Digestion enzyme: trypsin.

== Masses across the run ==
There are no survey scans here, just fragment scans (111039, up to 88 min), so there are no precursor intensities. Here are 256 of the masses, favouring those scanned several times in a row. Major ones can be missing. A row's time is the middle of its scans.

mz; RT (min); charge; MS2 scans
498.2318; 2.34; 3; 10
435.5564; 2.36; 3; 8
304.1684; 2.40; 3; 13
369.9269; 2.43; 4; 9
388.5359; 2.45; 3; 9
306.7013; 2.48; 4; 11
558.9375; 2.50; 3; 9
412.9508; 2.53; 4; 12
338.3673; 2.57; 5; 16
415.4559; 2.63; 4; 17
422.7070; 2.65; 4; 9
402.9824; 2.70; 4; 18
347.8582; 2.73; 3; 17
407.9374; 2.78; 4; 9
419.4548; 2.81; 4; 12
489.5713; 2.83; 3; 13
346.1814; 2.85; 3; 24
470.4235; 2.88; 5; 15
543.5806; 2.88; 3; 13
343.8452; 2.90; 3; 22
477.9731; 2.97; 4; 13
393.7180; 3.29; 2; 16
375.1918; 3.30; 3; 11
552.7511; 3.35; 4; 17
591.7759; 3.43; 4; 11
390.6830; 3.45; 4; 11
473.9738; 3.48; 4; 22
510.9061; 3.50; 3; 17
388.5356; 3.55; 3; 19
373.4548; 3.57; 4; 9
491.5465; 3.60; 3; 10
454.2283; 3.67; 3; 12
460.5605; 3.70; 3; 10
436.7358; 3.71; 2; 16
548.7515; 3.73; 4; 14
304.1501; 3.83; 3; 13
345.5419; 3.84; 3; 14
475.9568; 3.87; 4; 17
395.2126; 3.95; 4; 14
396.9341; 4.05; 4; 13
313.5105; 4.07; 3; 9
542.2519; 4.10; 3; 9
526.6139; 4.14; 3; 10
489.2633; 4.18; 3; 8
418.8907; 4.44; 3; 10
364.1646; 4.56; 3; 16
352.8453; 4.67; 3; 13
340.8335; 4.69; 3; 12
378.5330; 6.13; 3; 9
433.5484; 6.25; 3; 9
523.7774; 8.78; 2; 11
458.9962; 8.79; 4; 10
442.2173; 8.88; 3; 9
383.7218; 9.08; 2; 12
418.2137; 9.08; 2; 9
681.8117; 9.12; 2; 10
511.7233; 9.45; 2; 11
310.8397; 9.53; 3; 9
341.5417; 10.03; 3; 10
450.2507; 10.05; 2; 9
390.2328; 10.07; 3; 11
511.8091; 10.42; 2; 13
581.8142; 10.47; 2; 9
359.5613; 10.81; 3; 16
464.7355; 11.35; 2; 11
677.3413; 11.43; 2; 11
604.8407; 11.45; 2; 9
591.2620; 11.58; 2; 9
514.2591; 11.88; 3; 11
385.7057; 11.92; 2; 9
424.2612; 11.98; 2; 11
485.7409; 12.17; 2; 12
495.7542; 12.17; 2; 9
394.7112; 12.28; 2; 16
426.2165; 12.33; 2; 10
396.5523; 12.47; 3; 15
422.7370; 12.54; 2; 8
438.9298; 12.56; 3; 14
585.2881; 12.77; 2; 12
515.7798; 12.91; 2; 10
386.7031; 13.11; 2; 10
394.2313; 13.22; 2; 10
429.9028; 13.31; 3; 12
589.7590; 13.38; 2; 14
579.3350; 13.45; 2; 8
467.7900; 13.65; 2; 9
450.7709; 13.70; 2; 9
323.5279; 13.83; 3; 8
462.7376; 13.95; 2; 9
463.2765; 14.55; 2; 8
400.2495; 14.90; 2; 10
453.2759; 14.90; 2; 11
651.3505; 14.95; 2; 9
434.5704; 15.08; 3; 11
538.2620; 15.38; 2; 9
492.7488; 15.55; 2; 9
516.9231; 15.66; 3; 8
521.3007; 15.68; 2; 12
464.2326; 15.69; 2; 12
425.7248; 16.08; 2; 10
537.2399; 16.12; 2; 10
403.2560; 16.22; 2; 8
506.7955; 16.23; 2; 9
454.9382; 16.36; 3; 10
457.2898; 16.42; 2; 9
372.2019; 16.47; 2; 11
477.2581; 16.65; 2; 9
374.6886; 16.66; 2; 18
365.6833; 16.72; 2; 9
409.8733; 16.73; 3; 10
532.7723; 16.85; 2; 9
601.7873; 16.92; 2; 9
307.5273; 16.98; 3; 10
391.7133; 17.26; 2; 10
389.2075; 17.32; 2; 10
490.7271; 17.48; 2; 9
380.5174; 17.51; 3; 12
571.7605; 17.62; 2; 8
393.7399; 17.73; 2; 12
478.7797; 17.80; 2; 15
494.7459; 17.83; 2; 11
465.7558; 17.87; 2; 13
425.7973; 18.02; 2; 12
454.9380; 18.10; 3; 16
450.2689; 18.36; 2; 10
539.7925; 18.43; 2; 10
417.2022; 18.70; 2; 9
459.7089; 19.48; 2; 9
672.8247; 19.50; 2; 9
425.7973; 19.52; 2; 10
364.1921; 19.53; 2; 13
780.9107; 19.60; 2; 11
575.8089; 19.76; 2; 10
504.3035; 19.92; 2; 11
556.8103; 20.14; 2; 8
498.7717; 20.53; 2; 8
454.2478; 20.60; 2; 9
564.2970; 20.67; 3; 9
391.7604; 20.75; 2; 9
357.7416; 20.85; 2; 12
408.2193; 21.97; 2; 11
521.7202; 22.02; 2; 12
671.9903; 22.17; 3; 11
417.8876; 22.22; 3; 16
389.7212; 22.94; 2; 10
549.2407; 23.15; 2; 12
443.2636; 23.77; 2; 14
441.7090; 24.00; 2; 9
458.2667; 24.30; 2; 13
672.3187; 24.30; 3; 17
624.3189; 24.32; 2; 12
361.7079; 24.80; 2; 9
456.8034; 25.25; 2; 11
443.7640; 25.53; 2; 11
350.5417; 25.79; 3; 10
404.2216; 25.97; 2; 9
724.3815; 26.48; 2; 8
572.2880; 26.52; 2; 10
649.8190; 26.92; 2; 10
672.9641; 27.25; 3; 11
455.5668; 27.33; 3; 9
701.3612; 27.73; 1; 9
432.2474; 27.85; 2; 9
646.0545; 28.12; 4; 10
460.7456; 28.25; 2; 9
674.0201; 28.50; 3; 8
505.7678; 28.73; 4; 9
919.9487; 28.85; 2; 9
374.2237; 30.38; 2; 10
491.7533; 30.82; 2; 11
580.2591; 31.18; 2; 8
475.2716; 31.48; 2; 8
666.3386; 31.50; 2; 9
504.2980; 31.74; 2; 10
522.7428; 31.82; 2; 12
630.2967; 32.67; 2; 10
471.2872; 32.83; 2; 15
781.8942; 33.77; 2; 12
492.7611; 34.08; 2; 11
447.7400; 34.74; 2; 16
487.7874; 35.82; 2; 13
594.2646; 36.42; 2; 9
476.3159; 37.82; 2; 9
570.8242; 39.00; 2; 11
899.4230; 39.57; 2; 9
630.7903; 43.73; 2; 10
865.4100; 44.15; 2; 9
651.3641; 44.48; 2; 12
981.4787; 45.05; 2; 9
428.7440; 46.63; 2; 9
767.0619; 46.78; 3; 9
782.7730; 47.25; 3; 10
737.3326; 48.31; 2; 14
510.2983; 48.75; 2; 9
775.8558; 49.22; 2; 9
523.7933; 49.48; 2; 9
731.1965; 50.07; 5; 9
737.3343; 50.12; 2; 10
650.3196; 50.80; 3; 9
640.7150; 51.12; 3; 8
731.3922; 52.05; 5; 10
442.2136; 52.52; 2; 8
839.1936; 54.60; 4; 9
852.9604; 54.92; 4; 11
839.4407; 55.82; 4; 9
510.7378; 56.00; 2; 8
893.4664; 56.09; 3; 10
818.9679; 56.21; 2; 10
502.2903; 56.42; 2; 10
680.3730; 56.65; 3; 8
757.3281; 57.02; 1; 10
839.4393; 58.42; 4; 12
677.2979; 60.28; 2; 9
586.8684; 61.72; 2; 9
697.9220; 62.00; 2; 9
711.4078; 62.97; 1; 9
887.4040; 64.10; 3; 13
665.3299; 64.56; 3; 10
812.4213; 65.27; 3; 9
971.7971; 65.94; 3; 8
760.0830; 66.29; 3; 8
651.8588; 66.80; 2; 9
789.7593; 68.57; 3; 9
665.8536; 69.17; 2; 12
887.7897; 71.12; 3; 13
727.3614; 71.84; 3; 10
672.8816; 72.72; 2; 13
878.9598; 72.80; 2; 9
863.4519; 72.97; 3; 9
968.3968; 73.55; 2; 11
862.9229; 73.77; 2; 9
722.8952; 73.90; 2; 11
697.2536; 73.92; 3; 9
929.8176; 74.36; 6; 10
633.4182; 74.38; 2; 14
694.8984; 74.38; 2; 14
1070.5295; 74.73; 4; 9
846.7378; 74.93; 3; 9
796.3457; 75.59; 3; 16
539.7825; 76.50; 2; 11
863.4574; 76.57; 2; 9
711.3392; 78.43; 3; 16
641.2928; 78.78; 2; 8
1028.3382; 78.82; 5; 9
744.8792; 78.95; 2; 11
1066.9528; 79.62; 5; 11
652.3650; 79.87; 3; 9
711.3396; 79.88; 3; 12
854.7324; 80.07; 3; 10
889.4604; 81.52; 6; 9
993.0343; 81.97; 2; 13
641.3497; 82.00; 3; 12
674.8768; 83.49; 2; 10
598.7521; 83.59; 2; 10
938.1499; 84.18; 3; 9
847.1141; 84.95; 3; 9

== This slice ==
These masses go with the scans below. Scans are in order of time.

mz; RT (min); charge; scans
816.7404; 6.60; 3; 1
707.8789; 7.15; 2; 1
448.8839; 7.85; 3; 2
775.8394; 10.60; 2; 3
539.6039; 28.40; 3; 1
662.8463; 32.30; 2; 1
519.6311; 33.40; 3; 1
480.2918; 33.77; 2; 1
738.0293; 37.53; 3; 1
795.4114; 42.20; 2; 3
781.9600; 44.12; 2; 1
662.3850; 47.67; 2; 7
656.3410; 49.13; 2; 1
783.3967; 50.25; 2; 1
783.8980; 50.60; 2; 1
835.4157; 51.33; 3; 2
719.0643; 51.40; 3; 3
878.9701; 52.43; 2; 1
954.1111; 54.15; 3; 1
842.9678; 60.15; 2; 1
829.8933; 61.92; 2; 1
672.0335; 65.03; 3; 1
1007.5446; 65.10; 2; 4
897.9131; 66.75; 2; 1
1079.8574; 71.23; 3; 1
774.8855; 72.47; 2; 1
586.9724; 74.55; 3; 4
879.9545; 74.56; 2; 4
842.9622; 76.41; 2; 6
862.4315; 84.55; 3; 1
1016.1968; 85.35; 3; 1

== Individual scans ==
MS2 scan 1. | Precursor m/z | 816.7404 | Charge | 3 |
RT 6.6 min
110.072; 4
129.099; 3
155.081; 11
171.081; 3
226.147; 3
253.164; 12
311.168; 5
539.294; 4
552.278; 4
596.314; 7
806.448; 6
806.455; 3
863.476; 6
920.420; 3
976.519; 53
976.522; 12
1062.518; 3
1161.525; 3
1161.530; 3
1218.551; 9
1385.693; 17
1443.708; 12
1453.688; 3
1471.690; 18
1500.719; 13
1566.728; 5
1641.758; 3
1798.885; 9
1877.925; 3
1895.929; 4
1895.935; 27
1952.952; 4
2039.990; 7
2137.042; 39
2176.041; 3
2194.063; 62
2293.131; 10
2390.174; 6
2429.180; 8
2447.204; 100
Ions assigned: no ion series assigned
Assignment: no peptide assigned

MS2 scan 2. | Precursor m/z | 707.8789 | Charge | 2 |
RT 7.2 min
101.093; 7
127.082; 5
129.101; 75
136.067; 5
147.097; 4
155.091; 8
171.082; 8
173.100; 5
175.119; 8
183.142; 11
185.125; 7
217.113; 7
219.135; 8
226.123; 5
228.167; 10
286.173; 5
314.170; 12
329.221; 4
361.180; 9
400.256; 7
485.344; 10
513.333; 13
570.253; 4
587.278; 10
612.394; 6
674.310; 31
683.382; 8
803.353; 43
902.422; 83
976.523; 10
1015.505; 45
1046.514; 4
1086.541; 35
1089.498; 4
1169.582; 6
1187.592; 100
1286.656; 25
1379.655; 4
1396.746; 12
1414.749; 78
Ions assigned: 175.119 is y1 +R, 361.180 is y3 +GE, 587.278 is y5 +PE, 674.310 is y6 +S, 803.353 is y7 +E, 902.422 is y8 +V, 1015.505 is y9 +I, 1086.541 is y10 +A, 1187.592 is y11 +T, 1286.656 is y12 +V, 329.221 is b3 +KVT, 400.256 is b4 +A, 570.253 is y5-NH3, 1169.582 is y11-H2O, 1414.749 is p
Assignment: KVTAIVESPEGER (prob. 0.99)

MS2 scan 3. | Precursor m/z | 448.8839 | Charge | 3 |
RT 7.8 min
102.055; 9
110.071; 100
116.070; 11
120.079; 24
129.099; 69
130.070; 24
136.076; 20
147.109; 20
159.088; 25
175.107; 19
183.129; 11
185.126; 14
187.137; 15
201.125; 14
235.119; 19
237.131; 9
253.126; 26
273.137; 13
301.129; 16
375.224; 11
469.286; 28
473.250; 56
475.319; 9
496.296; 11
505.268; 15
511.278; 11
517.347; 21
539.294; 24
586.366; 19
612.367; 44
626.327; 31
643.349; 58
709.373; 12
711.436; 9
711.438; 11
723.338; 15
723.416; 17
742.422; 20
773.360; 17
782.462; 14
Ions assigned: 539.294 is y5, 626.327 is y6 +S, 773.360 is y7 +M[Oxidation], 201.125 is b2 +LS, 110.071 is H immonium
Assignment: LSANWM[Oxidation]SPASHK (prob. 0.90)

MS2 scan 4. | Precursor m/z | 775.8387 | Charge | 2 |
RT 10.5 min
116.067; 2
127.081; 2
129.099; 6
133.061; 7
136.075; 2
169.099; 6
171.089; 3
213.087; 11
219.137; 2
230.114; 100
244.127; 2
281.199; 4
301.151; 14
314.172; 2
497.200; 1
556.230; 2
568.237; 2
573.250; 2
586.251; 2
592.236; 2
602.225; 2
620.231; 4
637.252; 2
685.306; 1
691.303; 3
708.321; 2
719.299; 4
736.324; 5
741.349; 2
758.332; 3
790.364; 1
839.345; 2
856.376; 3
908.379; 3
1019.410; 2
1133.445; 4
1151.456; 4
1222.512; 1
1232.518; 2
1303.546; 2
Ions assigned: 133.061 is y1 +N, 230.114 is y2 +P, 301.151 is y3 +A, 758.332 is y8, 637.252 is b7, 736.324 is b8 +V, 908.379 is b10 +GD, 1151.456 is b13 +EGG, 213.087 is y2-NH3, 620.231 is b7-NH3, 719.299 is b8-NH3, 1019.410 is b11-H2O, 1133.445 is b13-H2O, 1232.518 is b14-H2O, 1303.546 is b15-H2O, 169.099 is internal AP, 136.075 is Y immonium
Assignment: YGSSAGNVGDEGGVAPN (prob. 0.99)

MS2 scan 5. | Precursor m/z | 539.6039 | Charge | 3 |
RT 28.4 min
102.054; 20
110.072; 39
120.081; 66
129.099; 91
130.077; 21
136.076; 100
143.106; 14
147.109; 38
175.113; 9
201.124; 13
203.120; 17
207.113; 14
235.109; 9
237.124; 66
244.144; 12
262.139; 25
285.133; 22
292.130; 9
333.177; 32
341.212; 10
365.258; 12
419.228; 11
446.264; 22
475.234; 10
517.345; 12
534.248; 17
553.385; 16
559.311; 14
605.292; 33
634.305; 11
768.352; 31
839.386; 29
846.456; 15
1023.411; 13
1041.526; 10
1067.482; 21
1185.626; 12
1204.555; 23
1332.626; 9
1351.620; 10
Ions assigned: 419.228 is y4, 534.248 is y5 +D, 605.292 is y6 +A, 768.352 is y7 +Y, 839.386 is y8 +A, 292.130 is b3 +GAY, 136.076 is Y immonium
Assignment: GAYAVTTIAYADSQGK via the M+1 peak (prob. 0.90)

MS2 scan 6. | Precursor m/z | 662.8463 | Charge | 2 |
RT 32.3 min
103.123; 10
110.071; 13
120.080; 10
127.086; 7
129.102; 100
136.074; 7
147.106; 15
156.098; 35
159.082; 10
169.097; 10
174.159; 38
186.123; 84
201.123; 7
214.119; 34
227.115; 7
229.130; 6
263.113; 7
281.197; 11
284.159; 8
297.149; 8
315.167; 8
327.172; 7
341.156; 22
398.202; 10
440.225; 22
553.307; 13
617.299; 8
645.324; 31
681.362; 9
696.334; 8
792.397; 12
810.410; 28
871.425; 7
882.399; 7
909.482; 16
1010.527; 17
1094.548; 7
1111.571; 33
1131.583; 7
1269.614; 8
Ions assigned: 227.115 is y2 +AH, 341.156 is y3 +N, 440.225 is y4 +V, 553.307 is y5 +I, 681.362 is y6 +Q, 810.410 is y7 +E, 909.482 is y8 +V, 1010.527 is y9 +T, 1111.571 is y10 +T, 214.119 is b2 +NV, 315.167 is b3 +T, 792.397 is y7-H2O, 1094.548 is y10-NH3, 398.202 is b4-H2O, 186.123 is a2, 201.123 is internal VT, 110.071 is H immonium
Assignment: NVTTVEQIVNAH (prob. 0.99)

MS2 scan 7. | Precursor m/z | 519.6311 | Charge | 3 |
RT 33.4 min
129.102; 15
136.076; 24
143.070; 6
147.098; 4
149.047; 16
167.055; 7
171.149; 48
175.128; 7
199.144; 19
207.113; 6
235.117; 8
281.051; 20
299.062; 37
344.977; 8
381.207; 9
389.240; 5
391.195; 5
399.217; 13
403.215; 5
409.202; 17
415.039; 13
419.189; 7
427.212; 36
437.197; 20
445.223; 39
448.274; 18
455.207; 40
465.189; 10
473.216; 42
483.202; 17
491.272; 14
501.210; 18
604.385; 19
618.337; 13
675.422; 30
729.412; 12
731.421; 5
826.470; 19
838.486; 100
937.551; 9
Ions assigned: 729.412 is y7, 826.470 is y8 +P, 618.337 is b6, 731.421 is b7 +L, 129.102 is y1-H2O
Assignment: PQHLAALPPLVESGK (prob. 0.60)

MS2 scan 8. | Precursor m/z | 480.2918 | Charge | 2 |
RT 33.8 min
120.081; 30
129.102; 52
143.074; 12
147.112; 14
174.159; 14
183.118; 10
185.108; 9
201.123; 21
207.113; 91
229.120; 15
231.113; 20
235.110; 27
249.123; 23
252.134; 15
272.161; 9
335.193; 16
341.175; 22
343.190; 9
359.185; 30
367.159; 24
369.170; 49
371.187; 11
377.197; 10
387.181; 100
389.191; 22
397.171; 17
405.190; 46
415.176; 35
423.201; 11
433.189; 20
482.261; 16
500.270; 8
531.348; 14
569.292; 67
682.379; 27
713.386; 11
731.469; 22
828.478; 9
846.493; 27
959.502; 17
Ions assigned: 147.112 is y1 +K, 531.348 is y5, 731.469 is y7 +SI, 846.493 is y8 +D, 229.120 is b2 +ID, 500.270 is b5 +SIA, 129.102 is y1-H2O, 828.478 is y8-H2O, 482.261 is b5-H2O, 201.123 is a2
Assignment: IDSIALISK (prob. 0.90)

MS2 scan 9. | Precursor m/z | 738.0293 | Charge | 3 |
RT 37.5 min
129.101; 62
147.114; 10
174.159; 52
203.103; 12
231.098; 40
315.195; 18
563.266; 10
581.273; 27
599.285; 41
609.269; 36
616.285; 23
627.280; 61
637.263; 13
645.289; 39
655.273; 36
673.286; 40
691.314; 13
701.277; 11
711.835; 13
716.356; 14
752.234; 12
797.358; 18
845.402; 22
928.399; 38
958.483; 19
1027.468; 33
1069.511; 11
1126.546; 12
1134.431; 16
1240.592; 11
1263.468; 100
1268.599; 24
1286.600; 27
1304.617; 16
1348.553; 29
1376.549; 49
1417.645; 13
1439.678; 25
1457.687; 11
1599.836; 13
Ions assigned: 147.114 is y1 +K, 716.356 is y7, 845.402 is y8 +E, 958.483 is y9 +I, 797.358 is b7, 928.399 is b8 +M, 1027.468 is b9 +V, 1126.546 is b10 +V, 129.101 is y1-H2O, 1069.511 is y10-NH3
Assignment: VFHPSDNMVVQIENADTPAK (prob. 0.90)

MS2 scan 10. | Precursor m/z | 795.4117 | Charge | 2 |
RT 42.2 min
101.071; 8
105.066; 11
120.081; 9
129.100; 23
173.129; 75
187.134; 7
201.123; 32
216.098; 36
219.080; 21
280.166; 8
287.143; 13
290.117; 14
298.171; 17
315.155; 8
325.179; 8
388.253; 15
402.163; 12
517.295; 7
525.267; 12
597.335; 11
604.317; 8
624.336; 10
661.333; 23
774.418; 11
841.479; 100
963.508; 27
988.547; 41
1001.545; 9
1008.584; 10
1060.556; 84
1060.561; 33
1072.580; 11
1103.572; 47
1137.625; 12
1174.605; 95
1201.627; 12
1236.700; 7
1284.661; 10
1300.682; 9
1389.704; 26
Ions assigned: 388.253 is y4, 517.295 is y5 +E, 841.479 is y8 +PNL, 988.547 is y9 +F, 1103.572 is y10 +D, 1174.605 is y11 +A, 1389.704 is y13 +SQ, 201.123 is b2 +TV, 1284.661 is y12-H2O, 173.129 is a2, 216.098 is internal SQ, 402.163 is internal SQAD, 525.267 is internal PNLEA, 624.336 is internal PNLEAV, 101.071 is Q immonium, 120.081 is F immonium
Assignment: TVSQADFPNLEAVAK (prob. 0.99)

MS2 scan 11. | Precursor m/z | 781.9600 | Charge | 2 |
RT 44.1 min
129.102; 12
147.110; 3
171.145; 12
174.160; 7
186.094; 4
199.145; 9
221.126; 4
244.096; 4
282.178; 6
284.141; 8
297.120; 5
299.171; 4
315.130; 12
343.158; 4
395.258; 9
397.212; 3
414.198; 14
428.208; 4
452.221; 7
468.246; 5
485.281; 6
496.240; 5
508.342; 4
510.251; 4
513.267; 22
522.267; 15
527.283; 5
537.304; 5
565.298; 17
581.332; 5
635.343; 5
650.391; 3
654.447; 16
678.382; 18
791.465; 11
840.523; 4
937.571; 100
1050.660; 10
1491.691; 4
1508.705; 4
Ions assigned: 654.447 is y6, 840.523 is y8 +GE, 937.571 is y9 +P, 1050.660 is y10 +I, 199.145 is b2 +VV, 513.267 is b5 +ENA, 129.102 is y1-H2O, 496.240 is b5-NH3, 244.096 is internal EN, 297.120 is internal ENA-H2O, 299.171 is internal NAI, 315.130 is internal ENA, 397.212 is internal IPGE, 414.198 is internal VENA, 565.298 is internal PGEPAI
Assignment: VVENAIPGEPAIIIK (prob. 0.90)

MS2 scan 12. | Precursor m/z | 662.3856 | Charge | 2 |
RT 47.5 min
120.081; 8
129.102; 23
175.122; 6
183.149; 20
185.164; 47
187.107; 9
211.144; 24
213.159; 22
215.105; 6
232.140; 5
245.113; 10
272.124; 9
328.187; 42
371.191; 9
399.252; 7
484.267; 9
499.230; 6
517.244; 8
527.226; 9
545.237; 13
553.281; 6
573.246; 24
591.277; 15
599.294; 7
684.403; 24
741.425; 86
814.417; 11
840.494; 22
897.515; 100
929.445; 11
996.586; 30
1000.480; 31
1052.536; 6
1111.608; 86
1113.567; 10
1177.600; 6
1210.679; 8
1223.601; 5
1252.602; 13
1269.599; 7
Ions assigned: 232.140 is y2 +GR, 684.403 is y6, 741.425 is y7 +G, 840.494 is y8 +V, 897.515 is y9 +G, 996.586 is y10 +V, 1111.608 is y11 +D, 1210.679 is y12 +V, 213.159 is b2 +IV, 328.187 is b3 +D, 185.164 is a2, 272.124 is internal DVG, 371.191 is internal VDVG
Assignment: IVDVGVGPELLGR (prob. 0.99)

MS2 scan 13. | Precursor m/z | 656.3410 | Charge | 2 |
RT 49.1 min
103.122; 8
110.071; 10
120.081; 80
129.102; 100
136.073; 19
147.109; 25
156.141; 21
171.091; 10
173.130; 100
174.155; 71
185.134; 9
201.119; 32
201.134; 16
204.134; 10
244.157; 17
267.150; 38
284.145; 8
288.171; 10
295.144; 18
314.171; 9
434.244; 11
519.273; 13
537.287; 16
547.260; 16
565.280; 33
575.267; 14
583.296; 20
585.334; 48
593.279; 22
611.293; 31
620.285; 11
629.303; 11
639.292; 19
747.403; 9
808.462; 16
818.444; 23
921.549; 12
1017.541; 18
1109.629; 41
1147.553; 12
Ions assigned: 204.134 is y2 +GK, 434.244 is y4 +MV, 747.403 is y7 +EAL, 818.444 is y8 +A, 1017.541 is y10 +AQ, 295.144 is b2 +FF, 565.280 is b5 +AQA, 129.102 is y1-H2O, 1147.553 is b11-H2O, 267.150 is a2, 314.171 is internal EAL, 120.081 is F immonium
Assignment: FFAQAEALMVGK (prob. 0.85)

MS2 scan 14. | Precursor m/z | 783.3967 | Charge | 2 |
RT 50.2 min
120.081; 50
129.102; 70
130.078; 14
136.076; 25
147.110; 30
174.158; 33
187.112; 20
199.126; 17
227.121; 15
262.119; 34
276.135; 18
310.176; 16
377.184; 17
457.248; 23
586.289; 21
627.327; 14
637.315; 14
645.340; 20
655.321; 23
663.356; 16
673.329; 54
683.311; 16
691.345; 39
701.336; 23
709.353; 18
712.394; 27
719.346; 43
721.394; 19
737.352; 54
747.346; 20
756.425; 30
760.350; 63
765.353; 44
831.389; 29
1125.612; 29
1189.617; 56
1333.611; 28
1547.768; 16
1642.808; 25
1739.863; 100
Ions assigned: 721.394 is y7, 1189.617 is y11, 276.135 is b2 +QF, 377.184 is b3 +T, 129.102 is y1-H2O, 1125.612 is y11-CH4SO, 120.081 is F immonium
Assignment: QFTPEEISGM[Oxidation]ILGK (prob. 0.90)

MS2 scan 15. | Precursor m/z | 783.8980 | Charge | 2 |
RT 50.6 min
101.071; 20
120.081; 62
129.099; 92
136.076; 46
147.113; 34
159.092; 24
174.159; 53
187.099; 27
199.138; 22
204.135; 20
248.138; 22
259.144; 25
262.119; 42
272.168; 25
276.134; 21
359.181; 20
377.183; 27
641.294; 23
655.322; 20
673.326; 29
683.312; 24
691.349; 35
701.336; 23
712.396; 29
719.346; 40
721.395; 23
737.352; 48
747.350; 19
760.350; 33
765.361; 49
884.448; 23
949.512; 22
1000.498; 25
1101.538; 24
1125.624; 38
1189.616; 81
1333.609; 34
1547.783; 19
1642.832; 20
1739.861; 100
Ions assigned: 147.113 is y1 +K, 204.135 is y2 +G, 721.395 is y7, 1189.616 is y11, 276.134 is b2 +QF, 377.183 is b3 +T, 1125.624 is y11-CH4SO, 101.071 is a1, 248.138 is a2, 120.081 is F immonium
Assignment: QFTPEEISGM[Oxidation]ILGK via the M+1 peak (prob. 0.65)

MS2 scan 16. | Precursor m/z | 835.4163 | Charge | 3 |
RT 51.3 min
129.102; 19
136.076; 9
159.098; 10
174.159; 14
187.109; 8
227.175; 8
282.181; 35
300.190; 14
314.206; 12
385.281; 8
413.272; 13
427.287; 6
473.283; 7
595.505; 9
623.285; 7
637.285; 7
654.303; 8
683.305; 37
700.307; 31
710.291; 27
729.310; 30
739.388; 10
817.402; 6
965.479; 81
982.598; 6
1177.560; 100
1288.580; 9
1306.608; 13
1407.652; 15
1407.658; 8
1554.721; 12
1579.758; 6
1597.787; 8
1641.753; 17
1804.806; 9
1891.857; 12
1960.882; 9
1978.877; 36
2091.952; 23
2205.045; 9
Ions assigned: 473.283 is y4, 739.388 is y6 +HE, 965.479 is y8 +PE, 1177.560 is y10 +PD, 1306.608 is y11 +E, 1407.652 is y12 +T, 1554.721 is y13 +F, 1641.753 is y14 +S, 1804.806 is y15 +Y, 1891.857 is y16 +S, 1978.877 is y17 +S, 2091.952 is y18 +I, 2205.045 is y19 +L, 187.109 is b2 +VS, 300.190 is b3 +L, 413.272 is b4 +L, 1288.580 is y11-H2O, 1960.882 is y17-H2O, 282.181 is b3-H2O, 385.281 is a4, 227.175 is internal LL, 314.206 is internal SLL, 136.076 is Y immonium
Assignment: VSLLISSYSFTEPDPEHEGQLR (prob. 0.99)

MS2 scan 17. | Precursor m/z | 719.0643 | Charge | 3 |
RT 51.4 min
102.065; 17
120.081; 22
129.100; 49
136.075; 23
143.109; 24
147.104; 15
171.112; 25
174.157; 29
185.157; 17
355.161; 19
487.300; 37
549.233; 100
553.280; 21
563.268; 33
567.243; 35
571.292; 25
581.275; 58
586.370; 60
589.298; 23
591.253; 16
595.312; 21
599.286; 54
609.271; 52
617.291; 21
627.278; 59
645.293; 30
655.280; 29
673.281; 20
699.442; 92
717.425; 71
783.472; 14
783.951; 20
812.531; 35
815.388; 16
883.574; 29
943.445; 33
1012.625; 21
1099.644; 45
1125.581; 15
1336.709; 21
Ions assigned: 487.300 is y4, 586.370 is y5 +V, 699.442 is y6 +I, 812.531 is y7 +I, 883.574 is y8 +A, 1012.625 is y9 +E, 1099.644 is y10 +S, 783.951 is y14(2+), 589.298 is b5, 815.388 is b7 +PE, 943.445 is b8 +Q, 571.292 is b5-H2O, 355.161 is internal PEQ, 136.075 is Y immonium
Assignment: YPNLTPEQLSEAIIVSKPR (prob. 0.99)

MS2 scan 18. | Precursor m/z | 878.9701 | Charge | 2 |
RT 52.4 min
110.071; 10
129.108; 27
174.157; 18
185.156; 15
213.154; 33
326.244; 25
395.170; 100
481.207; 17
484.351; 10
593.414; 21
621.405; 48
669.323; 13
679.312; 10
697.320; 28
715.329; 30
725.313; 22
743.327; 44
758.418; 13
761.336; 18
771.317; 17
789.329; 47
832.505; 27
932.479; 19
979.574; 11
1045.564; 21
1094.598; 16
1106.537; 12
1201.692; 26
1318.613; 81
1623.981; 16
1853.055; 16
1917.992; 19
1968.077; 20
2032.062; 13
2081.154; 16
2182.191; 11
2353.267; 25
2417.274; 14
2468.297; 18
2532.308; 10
Ions assigned: 1106.537 is y10, 1318.613 is y12 +PD, 326.244 is b3 +VIL
Assignment: VILLPDSIEDESTGLR (prob. 0.60)

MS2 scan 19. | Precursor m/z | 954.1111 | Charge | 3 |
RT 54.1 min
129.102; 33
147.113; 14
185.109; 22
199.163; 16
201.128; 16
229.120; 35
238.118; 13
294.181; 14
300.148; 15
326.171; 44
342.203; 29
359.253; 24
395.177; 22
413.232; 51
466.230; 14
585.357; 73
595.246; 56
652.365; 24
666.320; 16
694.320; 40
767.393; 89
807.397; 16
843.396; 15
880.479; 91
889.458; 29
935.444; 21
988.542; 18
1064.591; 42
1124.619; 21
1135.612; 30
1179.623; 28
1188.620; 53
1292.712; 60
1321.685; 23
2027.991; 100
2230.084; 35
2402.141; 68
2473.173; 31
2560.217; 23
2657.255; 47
Ions assigned: 988.542 is y10, 1135.612 is y11 +F, 1321.685 is y12 +W, 2027.991 is y19, 2230.084 is y21 +TT, 2402.141 is y23 +GD, 2473.173 is y24 +A, 2560.217 is y25 +S, 2657.255 is y26 +P, 807.397 is y15-NH3(2+)
Assignment: SDPSAGDTTPDNAATHWFVSSDAIAGLR via the M+1 peak (prob. 0.90)

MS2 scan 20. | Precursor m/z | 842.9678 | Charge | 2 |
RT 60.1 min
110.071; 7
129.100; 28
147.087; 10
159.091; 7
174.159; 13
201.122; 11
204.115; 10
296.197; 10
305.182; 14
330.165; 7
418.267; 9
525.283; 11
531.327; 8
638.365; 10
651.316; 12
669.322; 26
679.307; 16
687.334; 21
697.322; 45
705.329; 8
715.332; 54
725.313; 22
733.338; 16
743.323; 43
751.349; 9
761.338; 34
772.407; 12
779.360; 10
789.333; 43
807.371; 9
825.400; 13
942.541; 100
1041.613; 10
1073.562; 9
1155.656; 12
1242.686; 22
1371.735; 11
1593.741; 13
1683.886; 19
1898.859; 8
Ions assigned: 305.182 is y3 +TGK, 418.267 is y4 +I, 942.541 is y8, 1041.613 is y9 +V, 1155.656 is y10 +N, 1242.686 is y11 +S, 1371.735 is y12 +E, 201.122 is b2 +IS, 296.197 is b3-H2O, 330.165 is internal SLE, 525.283 is internal PQWL, 638.365 is internal PQWLI, 159.091 is W immonium
Assignment: ISLESNVPQWLITGK (prob. 0.99)

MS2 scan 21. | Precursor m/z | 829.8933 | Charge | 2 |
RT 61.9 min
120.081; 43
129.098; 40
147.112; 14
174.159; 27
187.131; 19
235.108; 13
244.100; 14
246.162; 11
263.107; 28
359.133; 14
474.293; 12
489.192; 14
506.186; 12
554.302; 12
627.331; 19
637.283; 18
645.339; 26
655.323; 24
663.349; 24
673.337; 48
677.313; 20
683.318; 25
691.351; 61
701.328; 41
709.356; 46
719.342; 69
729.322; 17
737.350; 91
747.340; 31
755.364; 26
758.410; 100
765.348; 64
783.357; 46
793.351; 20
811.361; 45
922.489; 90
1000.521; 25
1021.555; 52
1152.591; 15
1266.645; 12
Ions assigned: 147.112 is y1 +K, 474.293 is y4 +EVV, 922.489 is y8, 1021.555 is y9 +V, 1152.591 is y10 +M, 1266.645 is y11 +N, 263.107 is b2 +FD, 506.186 is b4 +EN, 747.340 is y13-NH3(2+), 235.108 is a2, 120.081 is F immonium
Assignment: FDENMVGYVEEVVK via the M+1 peak (prob. 0.99)

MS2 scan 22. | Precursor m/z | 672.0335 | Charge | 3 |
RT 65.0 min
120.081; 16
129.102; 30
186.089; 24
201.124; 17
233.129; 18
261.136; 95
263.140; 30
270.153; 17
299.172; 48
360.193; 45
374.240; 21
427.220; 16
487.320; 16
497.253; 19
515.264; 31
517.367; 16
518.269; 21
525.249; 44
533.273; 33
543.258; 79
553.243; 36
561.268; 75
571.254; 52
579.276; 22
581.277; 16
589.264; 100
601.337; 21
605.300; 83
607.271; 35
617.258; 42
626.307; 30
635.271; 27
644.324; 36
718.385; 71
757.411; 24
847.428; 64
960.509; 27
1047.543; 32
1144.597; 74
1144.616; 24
Ions assigned: 518.269 is y4, 605.300 is y5 +S, 718.385 is y6 +L, 847.428 is y7 +E, 960.509 is y8 +L, 1047.543 is y9 +S, 1144.597 is y10 +P, 201.124 is b2 +IS, 644.324 is b6, 757.411 is b7 +I, 427.220 is internal PSLE
Assignment: ISSIQDILPSLELSNQTR (prob. 0.99)

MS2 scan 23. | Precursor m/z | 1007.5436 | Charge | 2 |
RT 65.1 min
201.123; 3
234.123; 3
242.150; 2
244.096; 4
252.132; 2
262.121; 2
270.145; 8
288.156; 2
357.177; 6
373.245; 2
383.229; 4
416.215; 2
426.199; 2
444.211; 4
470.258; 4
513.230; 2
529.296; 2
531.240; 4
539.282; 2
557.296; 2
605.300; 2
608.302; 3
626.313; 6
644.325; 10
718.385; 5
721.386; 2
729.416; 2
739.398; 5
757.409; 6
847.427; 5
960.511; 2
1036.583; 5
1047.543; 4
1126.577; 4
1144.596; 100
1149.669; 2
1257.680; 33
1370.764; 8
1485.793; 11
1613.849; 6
The same neutral mass as scan 22, in a different charge state and at about the same time. Recurring here: scan 22's b6, b7, y5, y6, y7, y8, y9 and y10.
Ions assigned: 605.300 is y5, 718.385 is y6 +L, 847.427 is y7 +E, 960.511 is y8 +L, 1047.543 is y9 +S, 1144.596 is y10 +P, 1257.680 is y11 +L, 1370.764 is y12 +I, 1485.793 is y13 +D, 1613.849 is y14 +Q, 201.123 is b2 +IS, 288.156 is b3 +S, 529.296 is b5 +IQ, 644.325 is b6 +D, 757.409 is b7 +I, 1126.577 is y10-H2O, 270.145 is b3-H2O, 383.229 is b4-H2O, 626.313 is b6-H2O, 739.398 is b7-H2O, 729.416 is a7, 242.150 is internal IQ, 357.177 is internal IQD, 416.215 is internal SSIQ, 444.211 is internal SIQD, 470.258 is internal IQDI
Assignment: ISSIQDILPSLELSNQTR (prob. 0.99)

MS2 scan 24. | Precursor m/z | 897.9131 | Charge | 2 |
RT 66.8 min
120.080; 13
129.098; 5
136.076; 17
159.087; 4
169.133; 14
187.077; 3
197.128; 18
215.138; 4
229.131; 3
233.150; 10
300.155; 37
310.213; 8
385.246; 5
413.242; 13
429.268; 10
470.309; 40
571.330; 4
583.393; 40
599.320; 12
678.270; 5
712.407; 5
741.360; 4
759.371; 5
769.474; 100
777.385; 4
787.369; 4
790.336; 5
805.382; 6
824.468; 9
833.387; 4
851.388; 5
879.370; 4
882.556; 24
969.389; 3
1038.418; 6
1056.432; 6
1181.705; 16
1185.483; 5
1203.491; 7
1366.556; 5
Ions assigned: 233.150 is y2 +LT, 429.268 is y4 +PV, 678.270 is b7, 969.389 is b9 +YQ, 1056.432 is b10 +S, 1203.491 is b11 +F, 1366.556 is b12 +Y, 215.138 is y2-H2O, 1038.418 is b10-H2O, 1185.483 is b11-H2O, 120.080 is F immonium, 136.076 is Y immonium
Assignment: FGDSAAEYQSFYPVLT (prob. 0.90)

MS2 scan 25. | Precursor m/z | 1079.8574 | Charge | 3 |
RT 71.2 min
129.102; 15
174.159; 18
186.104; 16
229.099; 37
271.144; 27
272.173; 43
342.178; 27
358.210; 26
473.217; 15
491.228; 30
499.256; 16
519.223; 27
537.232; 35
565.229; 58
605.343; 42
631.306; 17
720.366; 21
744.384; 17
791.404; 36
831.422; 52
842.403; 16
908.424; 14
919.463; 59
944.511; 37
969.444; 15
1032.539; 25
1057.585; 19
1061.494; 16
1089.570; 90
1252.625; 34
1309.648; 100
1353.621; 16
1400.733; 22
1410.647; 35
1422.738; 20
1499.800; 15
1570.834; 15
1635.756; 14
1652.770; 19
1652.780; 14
Ions assigned: 272.173 is y2 +PR, 605.343 is y5 +GYI, 720.366 is y6 +D, 791.404 is y7 +A, 919.463 is y8 +Q, 1032.539 is y9 +I, 1089.570 is y10 +G, 1252.625 is y11 +Y, 1309.648 is y12 +G, 1422.738 is y13 +L, 342.178 is b3 +NNL, 1353.621 is b11, 1410.647 is b12 +G, 1652.770 is b14 +IE, 908.424 is b15(2+) +Y, 1635.756 is b14-NH3, 473.217 is internal STFH
Assignment: NNLYSTFHTFQGIEYLGYGIQADGYIPR (prob. 0.99)

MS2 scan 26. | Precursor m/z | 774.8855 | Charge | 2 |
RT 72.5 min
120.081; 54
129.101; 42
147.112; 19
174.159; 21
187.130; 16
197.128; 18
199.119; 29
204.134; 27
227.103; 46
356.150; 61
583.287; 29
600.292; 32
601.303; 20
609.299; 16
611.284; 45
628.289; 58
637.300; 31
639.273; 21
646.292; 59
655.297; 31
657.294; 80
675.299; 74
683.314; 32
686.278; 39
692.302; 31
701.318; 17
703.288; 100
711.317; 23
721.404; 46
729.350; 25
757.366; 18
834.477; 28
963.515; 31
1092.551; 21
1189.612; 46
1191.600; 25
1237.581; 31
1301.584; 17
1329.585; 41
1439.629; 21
Ions assigned: 147.112 is y1 +K, 204.134 is y2 +G, 834.477 is y8, 963.515 is y9 +E, 1092.551 is y10 +E, 1189.612 is y11 +P, 129.101 is y1-H2O, 120.081 is F immonium
Assignment: [Gln->pyro-Glu]-QFTPEEISGM[Oxidation]ILGK (prob. 0.99)

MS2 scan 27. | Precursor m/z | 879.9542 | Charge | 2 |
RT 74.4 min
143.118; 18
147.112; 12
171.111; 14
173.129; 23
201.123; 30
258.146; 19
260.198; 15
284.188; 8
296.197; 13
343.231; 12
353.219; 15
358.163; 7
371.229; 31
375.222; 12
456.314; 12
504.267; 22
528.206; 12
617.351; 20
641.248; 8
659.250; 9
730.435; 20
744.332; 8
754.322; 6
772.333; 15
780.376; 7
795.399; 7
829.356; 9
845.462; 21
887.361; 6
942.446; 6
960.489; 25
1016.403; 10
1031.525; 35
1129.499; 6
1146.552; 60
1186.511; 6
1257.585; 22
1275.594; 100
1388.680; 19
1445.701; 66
Ions assigned: 147.112 is y1 +K, 260.198 is y2 +I, 375.222 is y3 +D, 504.267 is y4 +E, 617.351 is y5 +L, 730.435 is y6 +L, 845.462 is y7 +D, 960.489 is y8 +D, 1031.525 is y9 +A, 1146.552 is y10 +D, 1275.594 is y11 +E, 1388.680 is y12 +I, 1445.701 is y13 +G, 201.123 is b2 +LS, 371.229 is b4 +IG, 1257.585 is y11-H2O, 296.197 is b3-H2O, 353.219 is b4-H2O, 173.129 is a2, 343.231 is a4, 143.118 is internal IG-CO, 171.111 is internal IG, 258.146 is internal SIG, 358.163 is internal IED
Assignment: LSIGIEDADDLLEDIK (prob. 0.99)

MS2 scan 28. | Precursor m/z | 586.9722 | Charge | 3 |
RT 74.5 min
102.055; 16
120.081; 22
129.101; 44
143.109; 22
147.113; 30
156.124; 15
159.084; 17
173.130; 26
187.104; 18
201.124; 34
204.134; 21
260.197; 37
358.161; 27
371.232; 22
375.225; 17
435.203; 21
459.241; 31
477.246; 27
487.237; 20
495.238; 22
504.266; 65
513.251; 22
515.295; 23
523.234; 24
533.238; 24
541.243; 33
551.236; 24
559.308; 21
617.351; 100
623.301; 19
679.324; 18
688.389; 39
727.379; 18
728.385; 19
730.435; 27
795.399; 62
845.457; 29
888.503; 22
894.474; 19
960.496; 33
The same neutral mass as scan 27, in a different charge state and at about the same time. The peaks in common include that scan's y1, y2, y3, y4, y5, y6, y7 and y8.
Ions assigned: 147.113 is y1 +K, 260.197 is y2 +I, 375.225 is y3 +D, 504.266 is y4 +E, 617.351 is y5 +L, 730.435 is y6 +L, 845.457 is y7 +D, 960.496 is y8 +D, 201.124 is b2 +LS, 371.232 is b4 +IG, 728.385 is b7 +IED, 129.101 is y1-H2O, 487.237 is y4-NH3, 173.130 is a2, 358.161 is internal IED, 102.055 is E immonium
Assignment: LSIGIEDADDLLEDIK (prob. 0.99)

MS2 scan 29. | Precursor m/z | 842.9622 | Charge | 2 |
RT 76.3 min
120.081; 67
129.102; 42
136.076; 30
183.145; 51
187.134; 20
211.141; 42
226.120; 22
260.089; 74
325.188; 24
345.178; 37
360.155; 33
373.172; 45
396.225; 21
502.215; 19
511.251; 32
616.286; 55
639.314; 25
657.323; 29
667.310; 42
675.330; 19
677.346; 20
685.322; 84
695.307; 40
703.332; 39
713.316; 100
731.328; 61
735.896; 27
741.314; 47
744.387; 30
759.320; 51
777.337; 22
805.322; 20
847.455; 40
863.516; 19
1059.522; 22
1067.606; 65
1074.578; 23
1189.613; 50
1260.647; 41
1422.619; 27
Ions assigned: 847.455 is y7, 1074.578 is y10 +GGL, 1189.613 is y11 +N[Deamidated], 1260.647 is y12 +A, 735.896 is y14(2+) +PL, 129.102 is y1-H2O, 120.081 is F immonium
Assignment: TIPLAN[Deamidated]GGLPIDDFLK (prob. 0.90)

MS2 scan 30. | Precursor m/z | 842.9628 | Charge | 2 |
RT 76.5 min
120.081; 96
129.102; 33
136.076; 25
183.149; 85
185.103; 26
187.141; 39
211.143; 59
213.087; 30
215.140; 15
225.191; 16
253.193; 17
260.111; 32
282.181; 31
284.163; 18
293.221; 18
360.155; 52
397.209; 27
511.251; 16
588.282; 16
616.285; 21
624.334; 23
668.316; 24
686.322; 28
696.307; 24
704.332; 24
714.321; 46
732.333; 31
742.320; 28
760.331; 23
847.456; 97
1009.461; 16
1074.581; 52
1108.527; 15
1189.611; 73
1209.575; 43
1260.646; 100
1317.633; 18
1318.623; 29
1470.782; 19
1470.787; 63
The same precursor as scan 29 and at about the same time. The peaks in common include that scan's y7, y10, y11 and y12.
Ions assigned: 847.456 is y7, 1074.581 is y10 +GGL, 1189.611 is y11 +N[Deamidated], 1260.646 is y12 +A, 1470.782 is y14 +PL, 215.140 is b2 +TI, 129.102 is y1-H2O, 187.141 is a2, 282.181 is internal PLA, 397.209 is internal PLAN[Deamidated], 511.251 is internal PLAN[Deamidated]GG, 120.081 is F immonium
Assignment: TIPLAN[Deamidated]GGLPIDDFLK (prob. 0.90)

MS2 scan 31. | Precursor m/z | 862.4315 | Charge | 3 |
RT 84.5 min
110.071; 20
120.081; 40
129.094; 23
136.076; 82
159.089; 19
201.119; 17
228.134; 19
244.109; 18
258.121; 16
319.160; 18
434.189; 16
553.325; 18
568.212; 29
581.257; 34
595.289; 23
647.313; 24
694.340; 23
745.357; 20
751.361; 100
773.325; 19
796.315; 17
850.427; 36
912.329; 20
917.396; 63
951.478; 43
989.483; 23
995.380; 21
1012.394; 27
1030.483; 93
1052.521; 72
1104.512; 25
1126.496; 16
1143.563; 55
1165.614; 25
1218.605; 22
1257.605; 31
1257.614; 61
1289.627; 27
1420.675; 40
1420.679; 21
Ions assigned: 319.160 is y3 +DGK, 434.189 is y4 +D, 581.257 is y5 +F, 694.340 is y6 +L, 751.361 is y7 +G, 850.427 is y8 +V, 951.478 is y9 +T, 1052.521 is y10 +T, 1165.614 is y11 +L, 917.396 is b8, 1030.483 is b9 +I, 1143.563 is b10 +L, 1257.614 is b11 +N, 1420.675 is b12 +Y, 228.134 is internal LN, 110.071 is H immonium, 120.081 is F immonium, 136.076 is Y immonium
Assignment: LSFTHDTDILNYLTTVGLFDDGK (prob. 0.99)

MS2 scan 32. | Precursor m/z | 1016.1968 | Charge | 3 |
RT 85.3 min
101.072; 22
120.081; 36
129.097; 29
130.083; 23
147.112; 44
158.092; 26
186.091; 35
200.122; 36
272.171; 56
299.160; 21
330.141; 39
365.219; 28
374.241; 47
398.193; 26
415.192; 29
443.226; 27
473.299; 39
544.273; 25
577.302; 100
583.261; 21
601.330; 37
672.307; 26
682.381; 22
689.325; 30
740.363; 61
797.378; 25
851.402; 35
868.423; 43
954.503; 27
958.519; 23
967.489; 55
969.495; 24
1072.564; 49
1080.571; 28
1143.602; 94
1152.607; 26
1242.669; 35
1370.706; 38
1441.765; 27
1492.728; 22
Ions assigned: 147.112 is y1 +K, 374.241 is y3 +NI, 958.519 is y8, 1072.564 is y9 +N, 1143.602 is y10 +A, 1242.669 is y11 +V, 1441.765 is y13 +AQ, 330.141 is b4, 443.226 is b5 +L, 544.273 is b6 +T, 1492.728 is b14, 689.325 is b7-H2O, 101.072 is Q immonium
Assignment: GSNALTYTSDQLQLLAQVANDELQVNIK (prob. 0.90)
Another precursor seems to contribute: NANDSVTIVAAGTMTNLAM[Oxidation]ALVQYPDFAK, charge 3, m/z 1014.84; its peaks: 365.219 is y3, 577.302 is y5, 740.363 is y6, 868.423 is y7, 967.489 is y8, 1080.571 is y9

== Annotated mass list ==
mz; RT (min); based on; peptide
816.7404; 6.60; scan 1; not assigned
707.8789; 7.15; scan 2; KVTAIVESPEGER
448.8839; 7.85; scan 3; LSANWM[Oxidation]SPASHK
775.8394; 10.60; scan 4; YGSSAGNVGDEGGVAPN
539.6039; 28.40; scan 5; GAYAVTTIAYADSQGK via the M+1 peak
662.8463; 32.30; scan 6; NVTTVEQIVNAH
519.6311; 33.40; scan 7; PQHLAALPPLVESGK (uncertain)
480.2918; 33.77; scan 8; IDSIALISK
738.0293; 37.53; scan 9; VFHPSDNMVVQIENADTPAK
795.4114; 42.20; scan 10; TVSQADFPNLEAVAK
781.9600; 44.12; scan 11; VVENAIPGEPAIIIK
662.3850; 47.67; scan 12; IVDVGVGPELLGR
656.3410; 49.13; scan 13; FFAQAEALMVGK
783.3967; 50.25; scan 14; QFTPEEISGM[Oxidation]ILGK
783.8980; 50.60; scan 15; QFTPEEISGM[Oxidation]ILGK via the M+1 peak (uncertain)
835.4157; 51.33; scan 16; VSLLISSYSFTEPDPEHEGQLR
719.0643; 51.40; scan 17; YPNLTPEQLSEAIIVSKPR
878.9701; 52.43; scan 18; VILLPDSIEDESTGLR (uncertain)
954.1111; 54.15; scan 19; SDPSAGDTTPDNAATHWFVSSDAIAGLR via the M+1 peak
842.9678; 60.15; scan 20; ISLESNVPQWLITGK
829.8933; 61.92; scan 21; FDENMVGYVEEVVK via the M+1 peak
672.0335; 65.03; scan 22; ISSIQDILPSLELSNQTR
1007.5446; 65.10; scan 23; ISSIQDILPSLELSNQTR
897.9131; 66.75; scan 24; FGDSAAEYQSFYPVLT
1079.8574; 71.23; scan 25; NNLYSTFHTFQGIEYLGYGIQADGYIPR
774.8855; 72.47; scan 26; [Gln->pyro-Glu]-QFTPEEISGM[Oxidation]ILGK
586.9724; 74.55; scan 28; LSIGIEDADDLLEDIK
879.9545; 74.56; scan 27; LSIGIEDADDLLEDIK
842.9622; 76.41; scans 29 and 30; TIPLAN[Deamidated]GGLPIDDFLK
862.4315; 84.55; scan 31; LSFTHDTDILNYLTTVGLFDDGK
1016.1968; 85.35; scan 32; GSNALTYTSDQLQLLAQVANDELQVNIK